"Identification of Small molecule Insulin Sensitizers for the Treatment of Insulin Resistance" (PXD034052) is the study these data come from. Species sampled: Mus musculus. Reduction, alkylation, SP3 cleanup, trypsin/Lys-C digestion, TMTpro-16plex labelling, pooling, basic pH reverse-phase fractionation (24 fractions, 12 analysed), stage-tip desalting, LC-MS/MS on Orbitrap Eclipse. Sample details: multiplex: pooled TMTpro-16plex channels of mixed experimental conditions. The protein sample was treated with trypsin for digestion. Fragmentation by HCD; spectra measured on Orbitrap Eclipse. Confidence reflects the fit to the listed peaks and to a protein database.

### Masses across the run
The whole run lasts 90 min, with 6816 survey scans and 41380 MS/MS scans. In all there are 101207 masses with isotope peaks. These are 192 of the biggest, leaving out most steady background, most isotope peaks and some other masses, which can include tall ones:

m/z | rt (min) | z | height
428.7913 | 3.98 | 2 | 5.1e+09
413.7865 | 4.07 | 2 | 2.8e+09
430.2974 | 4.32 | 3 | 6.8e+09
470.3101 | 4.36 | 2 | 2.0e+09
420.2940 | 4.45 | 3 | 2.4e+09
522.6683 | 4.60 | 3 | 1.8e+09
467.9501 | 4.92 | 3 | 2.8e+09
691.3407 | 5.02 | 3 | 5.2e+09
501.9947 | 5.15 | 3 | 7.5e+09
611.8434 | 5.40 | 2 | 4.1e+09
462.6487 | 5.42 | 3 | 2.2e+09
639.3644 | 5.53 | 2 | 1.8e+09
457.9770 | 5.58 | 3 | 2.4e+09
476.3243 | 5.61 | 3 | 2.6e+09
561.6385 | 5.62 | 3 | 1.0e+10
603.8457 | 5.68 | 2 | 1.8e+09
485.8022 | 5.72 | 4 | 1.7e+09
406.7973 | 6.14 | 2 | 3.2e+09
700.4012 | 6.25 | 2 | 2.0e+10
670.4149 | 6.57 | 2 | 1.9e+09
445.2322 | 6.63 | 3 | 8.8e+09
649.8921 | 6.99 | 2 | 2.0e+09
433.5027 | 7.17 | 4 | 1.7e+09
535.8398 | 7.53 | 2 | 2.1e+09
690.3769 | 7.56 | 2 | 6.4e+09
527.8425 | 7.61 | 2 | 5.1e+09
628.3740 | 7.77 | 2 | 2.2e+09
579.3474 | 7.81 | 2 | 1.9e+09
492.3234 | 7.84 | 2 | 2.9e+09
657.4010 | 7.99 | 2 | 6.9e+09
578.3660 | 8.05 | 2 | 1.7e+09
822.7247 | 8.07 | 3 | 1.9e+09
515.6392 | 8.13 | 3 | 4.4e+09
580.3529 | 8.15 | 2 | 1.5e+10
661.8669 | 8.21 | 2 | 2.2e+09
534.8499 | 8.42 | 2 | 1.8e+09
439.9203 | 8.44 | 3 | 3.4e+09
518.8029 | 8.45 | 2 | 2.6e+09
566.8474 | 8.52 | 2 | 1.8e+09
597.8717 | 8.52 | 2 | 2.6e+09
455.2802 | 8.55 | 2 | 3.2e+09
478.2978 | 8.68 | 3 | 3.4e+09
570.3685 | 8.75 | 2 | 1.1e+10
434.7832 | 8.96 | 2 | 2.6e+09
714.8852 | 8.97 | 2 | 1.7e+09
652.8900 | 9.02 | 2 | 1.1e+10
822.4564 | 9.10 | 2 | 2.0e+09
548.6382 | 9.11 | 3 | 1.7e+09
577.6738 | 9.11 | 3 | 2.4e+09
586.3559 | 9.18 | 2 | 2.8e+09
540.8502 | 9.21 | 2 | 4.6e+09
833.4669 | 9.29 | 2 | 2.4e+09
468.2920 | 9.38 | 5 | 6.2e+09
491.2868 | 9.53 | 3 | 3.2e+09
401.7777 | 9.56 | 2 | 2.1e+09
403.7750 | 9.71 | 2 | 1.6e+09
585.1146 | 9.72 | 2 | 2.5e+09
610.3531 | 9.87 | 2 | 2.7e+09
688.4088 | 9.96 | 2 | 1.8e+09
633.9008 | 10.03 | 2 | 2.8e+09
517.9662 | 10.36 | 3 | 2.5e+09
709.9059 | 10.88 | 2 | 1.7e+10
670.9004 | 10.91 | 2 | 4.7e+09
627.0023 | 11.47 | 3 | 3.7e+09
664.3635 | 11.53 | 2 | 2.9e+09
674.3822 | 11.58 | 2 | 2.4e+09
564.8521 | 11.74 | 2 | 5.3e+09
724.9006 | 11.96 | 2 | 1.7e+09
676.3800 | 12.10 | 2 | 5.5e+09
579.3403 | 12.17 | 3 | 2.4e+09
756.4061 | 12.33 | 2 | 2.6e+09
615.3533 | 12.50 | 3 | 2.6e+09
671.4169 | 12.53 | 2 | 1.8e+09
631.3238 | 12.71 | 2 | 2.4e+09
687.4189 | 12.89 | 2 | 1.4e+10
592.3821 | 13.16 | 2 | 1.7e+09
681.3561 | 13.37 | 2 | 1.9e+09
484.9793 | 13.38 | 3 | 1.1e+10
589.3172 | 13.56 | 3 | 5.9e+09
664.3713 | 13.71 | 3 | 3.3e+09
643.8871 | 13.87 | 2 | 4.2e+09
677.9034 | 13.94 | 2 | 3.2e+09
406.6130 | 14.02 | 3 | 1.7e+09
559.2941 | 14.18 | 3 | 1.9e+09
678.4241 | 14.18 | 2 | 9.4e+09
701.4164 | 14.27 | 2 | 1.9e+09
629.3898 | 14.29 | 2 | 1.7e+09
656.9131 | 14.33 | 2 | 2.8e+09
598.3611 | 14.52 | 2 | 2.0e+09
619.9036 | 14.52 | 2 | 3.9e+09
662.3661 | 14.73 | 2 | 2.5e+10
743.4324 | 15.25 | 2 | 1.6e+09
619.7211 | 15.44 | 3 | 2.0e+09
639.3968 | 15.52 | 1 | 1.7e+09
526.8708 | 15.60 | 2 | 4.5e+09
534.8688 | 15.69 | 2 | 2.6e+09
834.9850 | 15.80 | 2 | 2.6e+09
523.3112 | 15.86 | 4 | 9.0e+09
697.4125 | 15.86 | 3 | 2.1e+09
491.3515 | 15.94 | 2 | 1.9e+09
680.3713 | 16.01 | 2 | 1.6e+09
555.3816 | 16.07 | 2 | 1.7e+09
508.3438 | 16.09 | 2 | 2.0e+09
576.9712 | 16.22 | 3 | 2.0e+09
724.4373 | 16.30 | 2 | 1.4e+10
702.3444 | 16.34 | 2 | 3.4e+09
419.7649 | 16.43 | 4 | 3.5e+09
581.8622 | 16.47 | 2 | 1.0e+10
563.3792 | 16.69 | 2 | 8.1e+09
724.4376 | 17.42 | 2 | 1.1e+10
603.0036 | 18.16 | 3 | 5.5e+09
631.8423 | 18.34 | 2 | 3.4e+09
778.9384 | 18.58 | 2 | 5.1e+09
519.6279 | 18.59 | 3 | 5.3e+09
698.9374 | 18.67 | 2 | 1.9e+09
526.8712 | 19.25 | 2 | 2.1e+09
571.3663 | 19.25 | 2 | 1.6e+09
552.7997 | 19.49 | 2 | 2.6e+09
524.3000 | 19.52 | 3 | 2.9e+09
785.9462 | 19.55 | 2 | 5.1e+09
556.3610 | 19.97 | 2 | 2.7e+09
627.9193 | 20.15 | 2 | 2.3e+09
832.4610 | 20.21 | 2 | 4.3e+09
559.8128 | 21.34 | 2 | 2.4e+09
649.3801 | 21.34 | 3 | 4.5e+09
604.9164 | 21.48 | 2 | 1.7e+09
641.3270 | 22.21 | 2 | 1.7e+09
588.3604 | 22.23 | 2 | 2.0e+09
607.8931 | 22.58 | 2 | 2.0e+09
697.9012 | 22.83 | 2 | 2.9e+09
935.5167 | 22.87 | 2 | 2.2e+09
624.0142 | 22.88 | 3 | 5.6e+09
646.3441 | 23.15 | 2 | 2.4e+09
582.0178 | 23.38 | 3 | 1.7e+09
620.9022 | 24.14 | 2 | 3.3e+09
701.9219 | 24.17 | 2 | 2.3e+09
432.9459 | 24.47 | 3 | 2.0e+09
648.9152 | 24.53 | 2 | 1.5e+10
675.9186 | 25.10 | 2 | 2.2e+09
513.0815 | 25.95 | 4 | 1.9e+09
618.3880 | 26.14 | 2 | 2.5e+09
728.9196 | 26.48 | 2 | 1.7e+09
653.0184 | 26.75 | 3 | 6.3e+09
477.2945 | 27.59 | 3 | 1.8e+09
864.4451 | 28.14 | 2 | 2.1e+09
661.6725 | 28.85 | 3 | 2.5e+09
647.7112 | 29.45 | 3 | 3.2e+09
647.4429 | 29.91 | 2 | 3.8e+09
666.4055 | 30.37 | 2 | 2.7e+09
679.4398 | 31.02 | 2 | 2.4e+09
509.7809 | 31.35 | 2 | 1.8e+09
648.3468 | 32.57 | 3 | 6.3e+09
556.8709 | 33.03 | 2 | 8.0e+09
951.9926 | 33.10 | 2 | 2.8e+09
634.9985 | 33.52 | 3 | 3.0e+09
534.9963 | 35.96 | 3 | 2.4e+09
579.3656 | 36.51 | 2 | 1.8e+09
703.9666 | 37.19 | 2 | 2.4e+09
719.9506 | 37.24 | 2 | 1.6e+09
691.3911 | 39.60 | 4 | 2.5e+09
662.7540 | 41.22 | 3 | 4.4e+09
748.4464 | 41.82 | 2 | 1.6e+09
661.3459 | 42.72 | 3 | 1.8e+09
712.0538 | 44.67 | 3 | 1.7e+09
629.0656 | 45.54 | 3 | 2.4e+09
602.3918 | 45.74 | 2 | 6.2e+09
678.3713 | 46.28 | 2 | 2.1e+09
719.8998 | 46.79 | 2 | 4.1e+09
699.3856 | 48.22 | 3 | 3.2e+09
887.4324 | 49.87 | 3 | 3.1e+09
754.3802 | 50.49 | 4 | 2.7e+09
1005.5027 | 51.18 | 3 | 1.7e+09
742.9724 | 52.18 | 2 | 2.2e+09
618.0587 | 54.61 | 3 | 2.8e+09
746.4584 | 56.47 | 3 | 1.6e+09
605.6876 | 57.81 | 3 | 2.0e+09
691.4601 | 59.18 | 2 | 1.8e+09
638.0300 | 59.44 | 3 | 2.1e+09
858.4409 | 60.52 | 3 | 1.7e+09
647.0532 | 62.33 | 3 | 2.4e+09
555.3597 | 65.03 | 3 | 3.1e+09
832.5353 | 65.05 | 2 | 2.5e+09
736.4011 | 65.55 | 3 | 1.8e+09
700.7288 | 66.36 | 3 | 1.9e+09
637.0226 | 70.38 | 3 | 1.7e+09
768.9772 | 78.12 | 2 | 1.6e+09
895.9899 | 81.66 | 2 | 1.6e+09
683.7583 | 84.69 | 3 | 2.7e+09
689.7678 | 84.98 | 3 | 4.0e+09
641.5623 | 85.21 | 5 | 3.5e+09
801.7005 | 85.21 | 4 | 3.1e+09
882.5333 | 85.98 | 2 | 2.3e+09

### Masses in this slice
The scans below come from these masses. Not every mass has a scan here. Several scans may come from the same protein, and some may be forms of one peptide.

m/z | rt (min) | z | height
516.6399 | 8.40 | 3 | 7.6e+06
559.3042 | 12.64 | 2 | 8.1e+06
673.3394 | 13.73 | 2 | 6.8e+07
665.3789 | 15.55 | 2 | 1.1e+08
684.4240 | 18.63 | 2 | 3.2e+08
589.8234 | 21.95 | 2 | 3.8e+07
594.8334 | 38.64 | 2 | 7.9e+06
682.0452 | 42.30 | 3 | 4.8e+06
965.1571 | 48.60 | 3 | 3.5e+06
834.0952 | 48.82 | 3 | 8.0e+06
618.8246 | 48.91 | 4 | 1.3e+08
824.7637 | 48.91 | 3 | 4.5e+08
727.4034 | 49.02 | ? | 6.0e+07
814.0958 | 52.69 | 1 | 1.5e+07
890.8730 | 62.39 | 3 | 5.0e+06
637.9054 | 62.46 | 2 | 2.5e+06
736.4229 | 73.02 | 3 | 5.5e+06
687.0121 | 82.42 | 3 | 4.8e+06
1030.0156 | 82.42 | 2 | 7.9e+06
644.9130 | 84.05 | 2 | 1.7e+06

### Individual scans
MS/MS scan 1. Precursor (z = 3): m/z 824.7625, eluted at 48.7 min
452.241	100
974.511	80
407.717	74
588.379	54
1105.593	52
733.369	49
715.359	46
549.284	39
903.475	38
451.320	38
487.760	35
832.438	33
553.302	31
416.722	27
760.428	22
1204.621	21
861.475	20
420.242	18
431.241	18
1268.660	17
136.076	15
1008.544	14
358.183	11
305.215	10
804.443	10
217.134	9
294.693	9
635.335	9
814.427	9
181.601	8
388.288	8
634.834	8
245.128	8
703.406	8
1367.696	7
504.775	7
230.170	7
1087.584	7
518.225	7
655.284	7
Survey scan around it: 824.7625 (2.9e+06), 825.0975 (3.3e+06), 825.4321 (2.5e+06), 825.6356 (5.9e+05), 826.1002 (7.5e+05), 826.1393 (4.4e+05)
Peptide: [TMTpro]-DEPSVAAMVYPFTGDHK[TMTpro]
Assignment confidence: almost certain, 99%
From: ATP-citrate synthase (Acly, Q91V92)
Explained peaks: 136.08: imm. Y, 217.13: int PF-CO, 245.13: int PF, 294.69: y2^2+, 305.22: cleaved tag, 420.24: b1, 431.24: y5^2+, 451.32: y1, 504.78: y6^2+, 518.23: int PFTGD, 549.28: b2, 553.30: y7^2+, 588.38: y2, 634.83: y8^2+, 635.34: y8^2+ isotope, 655.28: int PFTGDH, 703.41: y3, 715.36: b4-H2O, 733.37: b4, 760.43: y4, 804.44: a5, 814.43: b5-H2O, 832.44: b5, 861.48: y5, 903.48: b6, 974.51: b7, 1008.54: y6, 1087.58: y7-H2O, 1105.59: y7, 1204.62: b9, 1268.66: y8, 1367.70: b10

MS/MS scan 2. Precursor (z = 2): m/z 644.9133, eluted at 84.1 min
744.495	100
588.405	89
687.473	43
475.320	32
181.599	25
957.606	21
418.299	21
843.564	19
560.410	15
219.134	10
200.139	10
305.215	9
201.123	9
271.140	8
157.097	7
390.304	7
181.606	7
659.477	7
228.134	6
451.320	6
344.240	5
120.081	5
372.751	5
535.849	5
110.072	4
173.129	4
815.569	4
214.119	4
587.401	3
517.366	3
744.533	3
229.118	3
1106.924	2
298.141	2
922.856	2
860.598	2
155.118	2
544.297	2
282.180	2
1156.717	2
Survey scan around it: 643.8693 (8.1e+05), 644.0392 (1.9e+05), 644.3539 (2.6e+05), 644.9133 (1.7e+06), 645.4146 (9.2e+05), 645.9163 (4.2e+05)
Peptide: [TMTpro]-LGLVGVNLSL
Assignment confidence: almost certain, 99%
From: ATP-citrate synthase (Acly, Q91V92)
Explained peaks: 157.10: int VG, 200.14: int NL-CO, 201.12: y2-H2O, 214.12: int VN, 219.13: y2, 228.13: int NL, 271.14: int GVN, 305.22: cleaved tag, 390.30: a1, 418.30: b1, 475.32: b2, 560.41: a3, 588.41: b3, 659.48: a4, 687.47: b4, 744.50: b5, 815.57: a6, 843.56: b6, 957.61: b7

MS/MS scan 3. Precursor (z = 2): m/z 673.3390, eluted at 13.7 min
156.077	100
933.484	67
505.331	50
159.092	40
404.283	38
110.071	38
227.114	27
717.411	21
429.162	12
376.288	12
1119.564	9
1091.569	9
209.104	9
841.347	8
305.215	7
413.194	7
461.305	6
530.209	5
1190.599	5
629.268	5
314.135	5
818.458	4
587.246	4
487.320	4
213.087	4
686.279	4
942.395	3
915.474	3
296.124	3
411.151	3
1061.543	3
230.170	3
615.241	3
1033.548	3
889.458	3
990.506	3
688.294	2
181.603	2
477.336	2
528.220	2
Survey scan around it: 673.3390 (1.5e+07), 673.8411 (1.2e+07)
Peptide: [TMTpro]-VTPDTDWAH
Assignment confidence: almost certain, 99%
From: ATP-citrate synthase (Acly, Q91V92)
Explained peaks: 110.07: imm. H, 156.08: y1, 159.09: imm. W, 209.10: y2-H2O, 213.09: int PD, 227.11: y2, 296.12: int TPD-H2O, 305.22: cleaved tag, 314.14: int TPD, 376.29: a1, 404.28: b1, 413.19: y3, 429.16: int PDTD, 477.34: a2, 487.32: b2-H2O, 505.33: b2, 528.22: y4, 615.24: int PDTDW, 629.27: y5, 686.28: int PDTDWA, 717.41: b4, 818.46: b5, 841.35: y7, 915.47: b6-H2O, 933.48: b6, 942.40: y8, 1091.57: a7, 1119.56: b7, 1190.60: b8

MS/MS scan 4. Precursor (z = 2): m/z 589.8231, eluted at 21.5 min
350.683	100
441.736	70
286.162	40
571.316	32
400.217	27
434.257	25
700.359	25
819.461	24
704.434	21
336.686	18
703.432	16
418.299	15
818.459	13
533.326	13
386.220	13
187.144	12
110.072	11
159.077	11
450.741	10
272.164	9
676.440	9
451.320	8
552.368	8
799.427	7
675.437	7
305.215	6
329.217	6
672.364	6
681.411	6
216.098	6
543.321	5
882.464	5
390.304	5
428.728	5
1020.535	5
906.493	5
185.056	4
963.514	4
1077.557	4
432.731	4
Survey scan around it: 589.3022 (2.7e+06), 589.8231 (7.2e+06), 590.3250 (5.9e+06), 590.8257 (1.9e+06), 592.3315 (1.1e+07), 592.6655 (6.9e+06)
Peptide: [TMTpro]-EHEVTIF
Assignment confidence: highly likely, 95%
From: ATP-citrate synthase (Acly, Q91V92)
Explained peaks: 110.07: imm. H, 305.22: cleaved tag, 400.22: b4^2+, 434.26: b1, 441.74: b5-H2O^2+, 450.74: b5^2+, 543.32: a2, 571.32: b2, 672.36: a3, 700.36: b3, 799.43: b4, 882.46: b5-H2O

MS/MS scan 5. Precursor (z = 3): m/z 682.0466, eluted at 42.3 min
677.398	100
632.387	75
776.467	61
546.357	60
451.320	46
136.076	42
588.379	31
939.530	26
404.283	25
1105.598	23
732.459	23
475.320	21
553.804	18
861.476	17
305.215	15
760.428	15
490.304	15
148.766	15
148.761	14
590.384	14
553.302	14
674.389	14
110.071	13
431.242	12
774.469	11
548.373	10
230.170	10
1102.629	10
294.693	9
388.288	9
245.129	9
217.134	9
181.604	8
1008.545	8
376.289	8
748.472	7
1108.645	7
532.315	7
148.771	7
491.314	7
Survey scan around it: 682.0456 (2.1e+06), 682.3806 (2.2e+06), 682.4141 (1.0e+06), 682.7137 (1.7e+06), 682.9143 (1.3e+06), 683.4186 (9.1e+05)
Relative to scan 1, this peptide measures about 428.15 Da lighter. The peaks in common include that scan's y2, y2^2+, y4, y5, y5^2+, y6, y7 and y7^2+. Shifted by that mass: that scan's b5 to 404.28 (b1 here), b6 to 475.32 (b2 here), b7 to 546.36 (b3 here), b9 to 776.47 (b5 here), b10 to 939.53 (b6 here).
Peptide: [TMTpro]-VAAMVYPFTGDHK[TMTpro]
Assignment confidence: almost certain, 99%
From: ATP-citrate synthase (Acly, Q91V92)
Explained peaks: 110.07: imm. H, 136.08: imm. Y, 217.13: int PF-CO, 245.13: int PF, 294.69: y2^2+, 305.22: cleaved tag, 376.29: a1, 404.28: b1, 431.24: y5^2+, 451.32: y1, 475.32: b2, 546.36: b3, 553.30: y7^2+, 553.80: y7^2+ isotope, 588.38: y2, 677.40: b4, 748.47: a5, 760.43: y4, 776.47: b5, 861.48: y5, 939.53: b6, 1008.55: y6, 1105.60: y7

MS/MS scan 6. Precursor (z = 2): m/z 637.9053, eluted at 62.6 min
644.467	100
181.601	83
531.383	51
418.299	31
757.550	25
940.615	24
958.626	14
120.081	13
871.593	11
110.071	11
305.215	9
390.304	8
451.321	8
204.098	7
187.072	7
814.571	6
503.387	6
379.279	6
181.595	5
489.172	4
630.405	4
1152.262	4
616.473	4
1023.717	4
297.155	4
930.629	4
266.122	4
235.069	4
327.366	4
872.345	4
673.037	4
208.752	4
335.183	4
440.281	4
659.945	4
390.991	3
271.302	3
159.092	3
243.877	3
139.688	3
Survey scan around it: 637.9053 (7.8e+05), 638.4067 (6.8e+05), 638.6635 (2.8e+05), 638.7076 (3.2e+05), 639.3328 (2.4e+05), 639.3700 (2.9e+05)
Peptide: [TMTpro]-ILIIGGSIAN
Assignment confidence: almost certain, 99%
From: ATP-citrate synthase (Acly, Q91V92)
Explained peaks: 187.07: y2-NH3, 204.10: y2, 305.22: cleaved tag, 390.30: a1, 418.30: b1, 503.39: a2, 531.38: b2, 616.47: a3, 644.47: b3, 757.55: b4, 814.57: b5, 871.59: b6, 930.63: a7, 940.62: b7-H2O, 958.63: b7

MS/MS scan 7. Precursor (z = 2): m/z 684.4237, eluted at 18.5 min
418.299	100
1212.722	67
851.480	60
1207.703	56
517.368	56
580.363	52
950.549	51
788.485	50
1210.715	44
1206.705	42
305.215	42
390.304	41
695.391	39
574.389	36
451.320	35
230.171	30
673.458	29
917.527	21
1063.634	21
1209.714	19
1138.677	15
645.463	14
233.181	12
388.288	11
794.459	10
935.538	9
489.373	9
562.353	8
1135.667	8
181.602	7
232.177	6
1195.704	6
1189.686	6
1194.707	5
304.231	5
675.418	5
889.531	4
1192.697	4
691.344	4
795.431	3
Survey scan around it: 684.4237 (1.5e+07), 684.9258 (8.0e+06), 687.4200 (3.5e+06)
Peptide: [TMTpro]-LVGVDEK[TMTpro]
Assignment confidence: almost certain, 99%
From: ATP-citrate synthase (Acly, Q91V92)
Explained peaks: 305.22: cleaved tag, 390.30: a1, 418.30: b1, 451.32: y1, 489.37: a2, 517.37: b2, 562.35: y2-H2O, 574.39: b3, 580.36: y2, 645.46: a4, 673.46: b4, 675.42: precursor-H2O^2+, 695.39: y3, 788.49: b5, 794.46: y4, 851.48: y5, 889.53: a6, 917.53: b6, 950.55: y6

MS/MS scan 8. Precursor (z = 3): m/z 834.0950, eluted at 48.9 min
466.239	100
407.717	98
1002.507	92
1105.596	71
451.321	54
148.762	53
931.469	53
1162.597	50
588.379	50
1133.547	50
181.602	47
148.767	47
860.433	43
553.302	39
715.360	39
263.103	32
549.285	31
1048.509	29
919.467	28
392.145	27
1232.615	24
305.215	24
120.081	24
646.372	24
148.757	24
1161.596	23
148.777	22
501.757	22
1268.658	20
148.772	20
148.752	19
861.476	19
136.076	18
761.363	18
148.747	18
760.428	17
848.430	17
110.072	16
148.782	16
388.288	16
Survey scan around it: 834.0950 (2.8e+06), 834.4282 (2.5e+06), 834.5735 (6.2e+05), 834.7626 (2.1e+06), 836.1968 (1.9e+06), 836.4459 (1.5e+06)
Against scan 1, the neutral mass is about 28.00 Da heavier. Shared peaks include that scan's b2, y1, y2, y4, y5, y7, y7^2+ and y8. Moved by the same mass: that scan's b4 to 761.36, b5 to 860.43, b6 to 931.47, b7 to 1002.51, b9 to 1232.62.
Peptide: [TMTpro]-DEPS[Formyl]VAAMVYPFTGDHK[TMTpro]
Assignment confidence: highly likely, 85%
From: ATP-citrate synthase (Acly, Q91V92)
Explained peaks: 110.07: imm. H, 120.08: imm. F, 136.08: imm. Y, 305.22: cleaved tag, 451.32: y1, 549.29: b2, 553.30: y7^2+, 588.38: y2, 760.43: y4, 761.36: b4, 860.43: b5, 861.48: y5, 919.47: y14-NH3^2+, 931.47: b6, 1002.51: b7, 1105.60: y7, 1133.55: b8, 1232.62: b9, 1268.66: y8

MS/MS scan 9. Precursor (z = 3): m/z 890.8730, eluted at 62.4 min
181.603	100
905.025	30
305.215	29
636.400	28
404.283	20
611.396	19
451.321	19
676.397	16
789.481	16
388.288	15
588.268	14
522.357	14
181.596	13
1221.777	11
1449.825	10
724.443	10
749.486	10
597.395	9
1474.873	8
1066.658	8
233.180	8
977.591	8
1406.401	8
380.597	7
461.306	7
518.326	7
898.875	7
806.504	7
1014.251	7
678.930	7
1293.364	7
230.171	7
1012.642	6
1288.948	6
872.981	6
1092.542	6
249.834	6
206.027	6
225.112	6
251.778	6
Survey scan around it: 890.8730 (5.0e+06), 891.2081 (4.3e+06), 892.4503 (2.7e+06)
Peptide: [TMTpro]-VGGASLK[TMTpro]PEFVDIINAK[TMTpro]
Assignment confidence: almost certain, 99%
From: Triosephosphate isomerase (Tpi1, P17751)
Explained peaks: 305.22: cleaved tag, 404.28: b1, 451.32: y1, 461.31: b2, 518.33: b3, 522.36: y2, 588.27: int PEFVD, 611.40: b7^2+, 636.40: y3, 676.40: b5, 724.44: b9^2+, 749.49: y4, 789.48: b6, 905.03: b12^2+, 977.59: y6, 1221.78: b7, 1449.83: y10

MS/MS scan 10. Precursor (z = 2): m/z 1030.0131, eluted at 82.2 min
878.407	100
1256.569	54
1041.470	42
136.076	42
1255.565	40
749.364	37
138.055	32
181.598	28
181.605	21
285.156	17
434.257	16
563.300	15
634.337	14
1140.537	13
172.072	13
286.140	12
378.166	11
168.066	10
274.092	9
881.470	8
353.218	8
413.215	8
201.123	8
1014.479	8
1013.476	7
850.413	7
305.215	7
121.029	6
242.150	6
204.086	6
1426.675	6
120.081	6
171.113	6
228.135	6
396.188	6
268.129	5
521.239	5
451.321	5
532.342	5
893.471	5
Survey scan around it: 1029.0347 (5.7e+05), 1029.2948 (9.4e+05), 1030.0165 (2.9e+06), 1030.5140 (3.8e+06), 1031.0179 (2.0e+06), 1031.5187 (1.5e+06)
Peptide: [TMTpro]-EEADEYVDIGALNGIF
Assignment confidence: almost certain, 99%
From: ATP-citrate synthase (Acly, Q91V92)
Explained peaks: 120.08: imm. F, 136.08: imm. Y, 171.11: int IG, 172.07: int NG, 228.14: int LN, 242.15: int IGA, 285.16: int LNG, 286.14: int DIG, 305.22: cleaved tag, 378.17: int YVD, 434.26: b1, 563.30: b2, 634.34: b3, 749.36: b4, 850.41: a5, 878.41: b5, 1013.48: a6, 1014.48: a6 isotope, 1041.47: b6, 1140.54: b7, 1255.57: b8, 1256.57: b8 isotope

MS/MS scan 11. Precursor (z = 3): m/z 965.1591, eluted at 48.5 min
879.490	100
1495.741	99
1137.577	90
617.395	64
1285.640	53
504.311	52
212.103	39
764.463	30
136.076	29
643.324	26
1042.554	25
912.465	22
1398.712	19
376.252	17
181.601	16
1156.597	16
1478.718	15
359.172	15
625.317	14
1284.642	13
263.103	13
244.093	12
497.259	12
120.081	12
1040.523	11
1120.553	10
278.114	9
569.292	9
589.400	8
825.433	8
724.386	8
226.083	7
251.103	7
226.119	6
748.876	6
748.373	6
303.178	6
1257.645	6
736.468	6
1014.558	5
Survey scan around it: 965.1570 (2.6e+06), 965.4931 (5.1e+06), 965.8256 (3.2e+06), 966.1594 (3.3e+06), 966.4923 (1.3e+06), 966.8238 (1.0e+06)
Peptide: [TMTpro]-AQIFDYNEIPNFPQSTVQGHAGR
Assignment confidence: almost certain, 99%
From: Purine nucleoside phosphorylase (Pnp, P23492)
Explained peaks: 120.08: imm. F, 136.08: imm. Y, 212.10: int PN, 226.08: int NE-H2O, 226.12: int PQ, 244.09: int NE, 263.10: int FD, 278.11: int YN, 303.18: y3, 359.17: int PNF, 376.25: b1, 497.26: y5, 504.31: b2, 569.29: y11^2+, 589.40: a3, 617.40: b3, 625.32: y6, 724.39: y7, 736.47: a4, 748.37: y14^2+, 748.88: y14^2+ isotope, 764.46: b4, 825.43: y8, 879.49: b5, 912.47: y9, 1014.56: a6, 1040.52: y10, 1042.55: b6, 1120.55: y11-NH3, 1137.58: y11, 1156.60: b7, 1257.65: a8, 1284.64: y12, 1285.64: b8, 1398.71: b9, 1478.72: y14-NH3, 1495.74: y14

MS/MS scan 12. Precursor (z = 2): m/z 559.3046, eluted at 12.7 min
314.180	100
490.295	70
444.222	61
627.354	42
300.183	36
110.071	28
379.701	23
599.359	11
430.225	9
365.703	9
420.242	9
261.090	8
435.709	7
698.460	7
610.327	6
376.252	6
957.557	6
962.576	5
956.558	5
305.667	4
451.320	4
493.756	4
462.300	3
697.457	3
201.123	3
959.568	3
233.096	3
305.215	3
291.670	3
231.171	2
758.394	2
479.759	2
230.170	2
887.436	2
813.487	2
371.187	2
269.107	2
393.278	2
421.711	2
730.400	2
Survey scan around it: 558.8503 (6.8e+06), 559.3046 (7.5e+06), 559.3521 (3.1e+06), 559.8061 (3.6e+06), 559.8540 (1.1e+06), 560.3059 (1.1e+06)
Peptide: [TMTpro]-ANHMEVL
Assignment confidence: almost certain, 98%
From: Purine nucleoside phosphorylase (Pnp, P23492)
Explained peaks: 110.07: imm. H, 231.17: y2, 233.10: int ME-CO, 261.09: int ME, 269.11: int HM, 305.22: cleaved tag, 371.19: b4-NH3^2+, 376.25: b1, 379.70: b4^2+, 435.71: b5-NH3^2+, 444.22: b5^2+, 462.30: a2, 490.30: b2, 493.76: b6^2+, 599.36: a3, 610.33: b3-NH3, 627.35: b3, 730.40: a4, 758.39: b4, 887.44: b5

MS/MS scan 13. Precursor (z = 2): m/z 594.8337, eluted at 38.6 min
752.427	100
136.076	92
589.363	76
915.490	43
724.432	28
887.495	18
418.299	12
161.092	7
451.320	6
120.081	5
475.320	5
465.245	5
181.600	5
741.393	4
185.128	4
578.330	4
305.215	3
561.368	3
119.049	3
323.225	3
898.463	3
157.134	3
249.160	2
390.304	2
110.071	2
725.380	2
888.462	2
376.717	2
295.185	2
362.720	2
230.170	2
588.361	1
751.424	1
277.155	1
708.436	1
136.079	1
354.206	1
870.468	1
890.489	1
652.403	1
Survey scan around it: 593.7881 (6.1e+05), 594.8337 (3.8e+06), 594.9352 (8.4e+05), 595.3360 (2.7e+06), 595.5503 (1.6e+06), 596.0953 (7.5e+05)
Peptide: [TMTpro]-LGNYYIAA
Assignment confidence: almost certain, 99%
From: Gamma-glutamyl hydrolase (Ggh, Q9Z0L8)
Explained peaks: 136.08: imm. Y, 157.13: int IA-CO, 161.09: y2, 185.13: int IA, 249.16: int YI-CO, 277.16: int YI, 305.22: cleaved tag, 390.30: a1, 418.30: b1, 475.32: b2, 561.37: a3, 589.36: b3, 724.43: a4, 752.43: b4, 887.50: a5, 898.46: b5-NH3, 915.49: b5

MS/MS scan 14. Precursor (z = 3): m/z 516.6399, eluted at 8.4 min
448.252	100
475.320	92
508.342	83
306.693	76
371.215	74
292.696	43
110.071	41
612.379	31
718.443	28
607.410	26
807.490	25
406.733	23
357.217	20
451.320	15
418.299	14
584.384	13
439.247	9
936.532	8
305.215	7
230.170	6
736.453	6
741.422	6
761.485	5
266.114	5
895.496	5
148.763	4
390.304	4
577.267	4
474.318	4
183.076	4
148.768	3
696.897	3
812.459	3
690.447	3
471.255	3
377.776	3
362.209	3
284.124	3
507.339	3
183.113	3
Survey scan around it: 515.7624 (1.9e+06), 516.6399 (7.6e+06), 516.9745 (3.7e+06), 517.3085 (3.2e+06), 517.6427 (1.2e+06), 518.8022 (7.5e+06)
Peptide: [TMTpro]-LGHEAT[Formyl]VGK[TMTpro]
Assignment confidence: highly likely, 90%
From: ATP-citrate synthase (Acly, Q91V92)
Explained peaks: 110.07: imm. H, 305.22: cleaved tag, 306.69: b3^2+, 362.21: b4-H2O^2+, 371.22: b4^2+, 390.30: a1, 406.73: b5^2+, 418.30: b1, 451.32: y1, 471.26: b6^2+, 475.32: b2, 508.34: y2, 584.38: a3, 607.41: y3, 612.38: b3, 718.44: y4-H2O, 736.45: y4, 741.42: b4, 807.49: y5, 812.46: b5, 936.53: y6

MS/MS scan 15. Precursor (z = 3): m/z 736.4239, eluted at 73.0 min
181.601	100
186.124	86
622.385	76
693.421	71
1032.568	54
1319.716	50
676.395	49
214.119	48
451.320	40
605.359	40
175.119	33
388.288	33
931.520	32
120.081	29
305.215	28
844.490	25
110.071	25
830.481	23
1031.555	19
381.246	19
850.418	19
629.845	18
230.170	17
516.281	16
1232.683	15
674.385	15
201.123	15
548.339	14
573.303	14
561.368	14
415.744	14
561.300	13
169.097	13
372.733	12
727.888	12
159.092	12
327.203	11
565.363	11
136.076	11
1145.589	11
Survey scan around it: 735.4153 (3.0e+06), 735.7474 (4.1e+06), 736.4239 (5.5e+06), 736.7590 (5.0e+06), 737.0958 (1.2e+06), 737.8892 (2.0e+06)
Peptide: AGK[TMTpro]DLVSSLTSGLLTIGDR
Assignment confidence: almost certain, 99%
From: ATP-citrate synthase (Acly, Q91V92)
Explained peaks: 175.12: y1, 305.22: cleaved tag, 561.30: y5, 561.37: b3, 605.36: int GK[TMTpro]D, 674.39: y6, 676.40: b4, 844.49: y8, 931.52: y9, 1032.57: y10, 1232.68: y12, 1319.72: y13

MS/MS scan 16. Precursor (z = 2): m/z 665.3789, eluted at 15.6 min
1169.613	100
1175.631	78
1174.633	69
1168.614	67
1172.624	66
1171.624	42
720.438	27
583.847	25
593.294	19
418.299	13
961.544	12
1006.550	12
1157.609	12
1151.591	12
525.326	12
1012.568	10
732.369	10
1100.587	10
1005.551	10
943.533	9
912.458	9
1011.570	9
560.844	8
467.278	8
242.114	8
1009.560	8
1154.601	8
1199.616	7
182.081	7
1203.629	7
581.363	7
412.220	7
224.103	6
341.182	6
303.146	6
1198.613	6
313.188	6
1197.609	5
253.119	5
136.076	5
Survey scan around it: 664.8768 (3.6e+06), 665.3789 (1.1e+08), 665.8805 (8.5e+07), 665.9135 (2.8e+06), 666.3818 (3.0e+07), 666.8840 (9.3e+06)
Peptide: [TMTpro]-LYRPGSVAY
Assignment confidence: almost certain, 99%
From: ATP-citrate synthase (Acly, Q91V92)
Explained peaks: 136.08: imm. Y, 182.08: y1, 253.12: y2, 418.30: b1, 581.36: b2, 593.29: y6, 720.44: b3-NH3, 732.37: y7-NH3, 912.46: y8, 961.54: b6-NH3

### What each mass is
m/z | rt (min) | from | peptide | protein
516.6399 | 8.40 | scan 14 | [TMTpro]-LGHEAT[Formyl]VGK[TMTpro] | Acly
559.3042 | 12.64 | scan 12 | [TMTpro]-ANHMEVL | Pnp
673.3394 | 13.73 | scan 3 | [TMTpro]-VTPDTDWAH | Acly
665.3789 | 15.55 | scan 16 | [TMTpro]-LYRPGSVAY | Acly
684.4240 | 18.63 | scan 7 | [TMTpro]-LVGVDEK[TMTpro] | Acly
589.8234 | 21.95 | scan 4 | [TMTpro]-EHEVTIF | Acly
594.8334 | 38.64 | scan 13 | [TMTpro]-LGNYYIAA | Ggh
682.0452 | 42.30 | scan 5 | [TMTpro]-VAAMVYPFTGDHK[TMTpro] | Acly
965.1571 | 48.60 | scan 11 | [TMTpro]-AQIFDYNEIPNFPQSTVQGHAGR | Pnp
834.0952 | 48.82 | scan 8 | [TMTpro]-DEPS[Formyl]VAAMVYPFTGDHK[TMTpro] | Acly
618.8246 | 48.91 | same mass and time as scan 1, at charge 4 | [TMTpro]-DEPSVAAMVYPFTGDHK[TMTpro] | Acly
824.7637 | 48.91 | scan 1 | [TMTpro]-DEPSVAAMVYPFTGDHK[TMTpro] | Acly
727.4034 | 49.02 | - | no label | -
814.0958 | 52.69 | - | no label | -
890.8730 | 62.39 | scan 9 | [TMTpro]-VGGASLK[TMTpro]PEFVDIINAK[TMTpro] | Tpi1
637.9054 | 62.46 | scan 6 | [TMTpro]-ILIIGGSIAN | Acly
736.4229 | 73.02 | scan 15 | AGK[TMTpro]DLVSSLTSGLLTIGDR | Acly
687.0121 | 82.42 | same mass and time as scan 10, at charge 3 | [TMTpro]-EEADEYVDIGALNGIF | Acly
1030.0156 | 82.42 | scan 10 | [TMTpro]-EEADEYVDIGALNGIF | Acly
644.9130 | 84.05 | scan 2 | [TMTpro]-LGLVGVNLSL | Acly

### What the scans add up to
- Scans 1, 2, 3, 4, 5, 6, 7, 8, 10, 14, 15 and 16: 11 peptides of ATP-citrate synthase (Acly, Q91V92). These scans cover residues 34-42, 69-78, 89-97, 153-159, 337-346, 370-376, 512-528, 641-649, 906-924 and 1036-1051 of its 1091 residues.
- Scans 11 and 12: 2 peptides of Purine nucleoside phosphorylase (Pnp, P23492). These scans cover residues 45-67 and 255-261 of its 289 residues.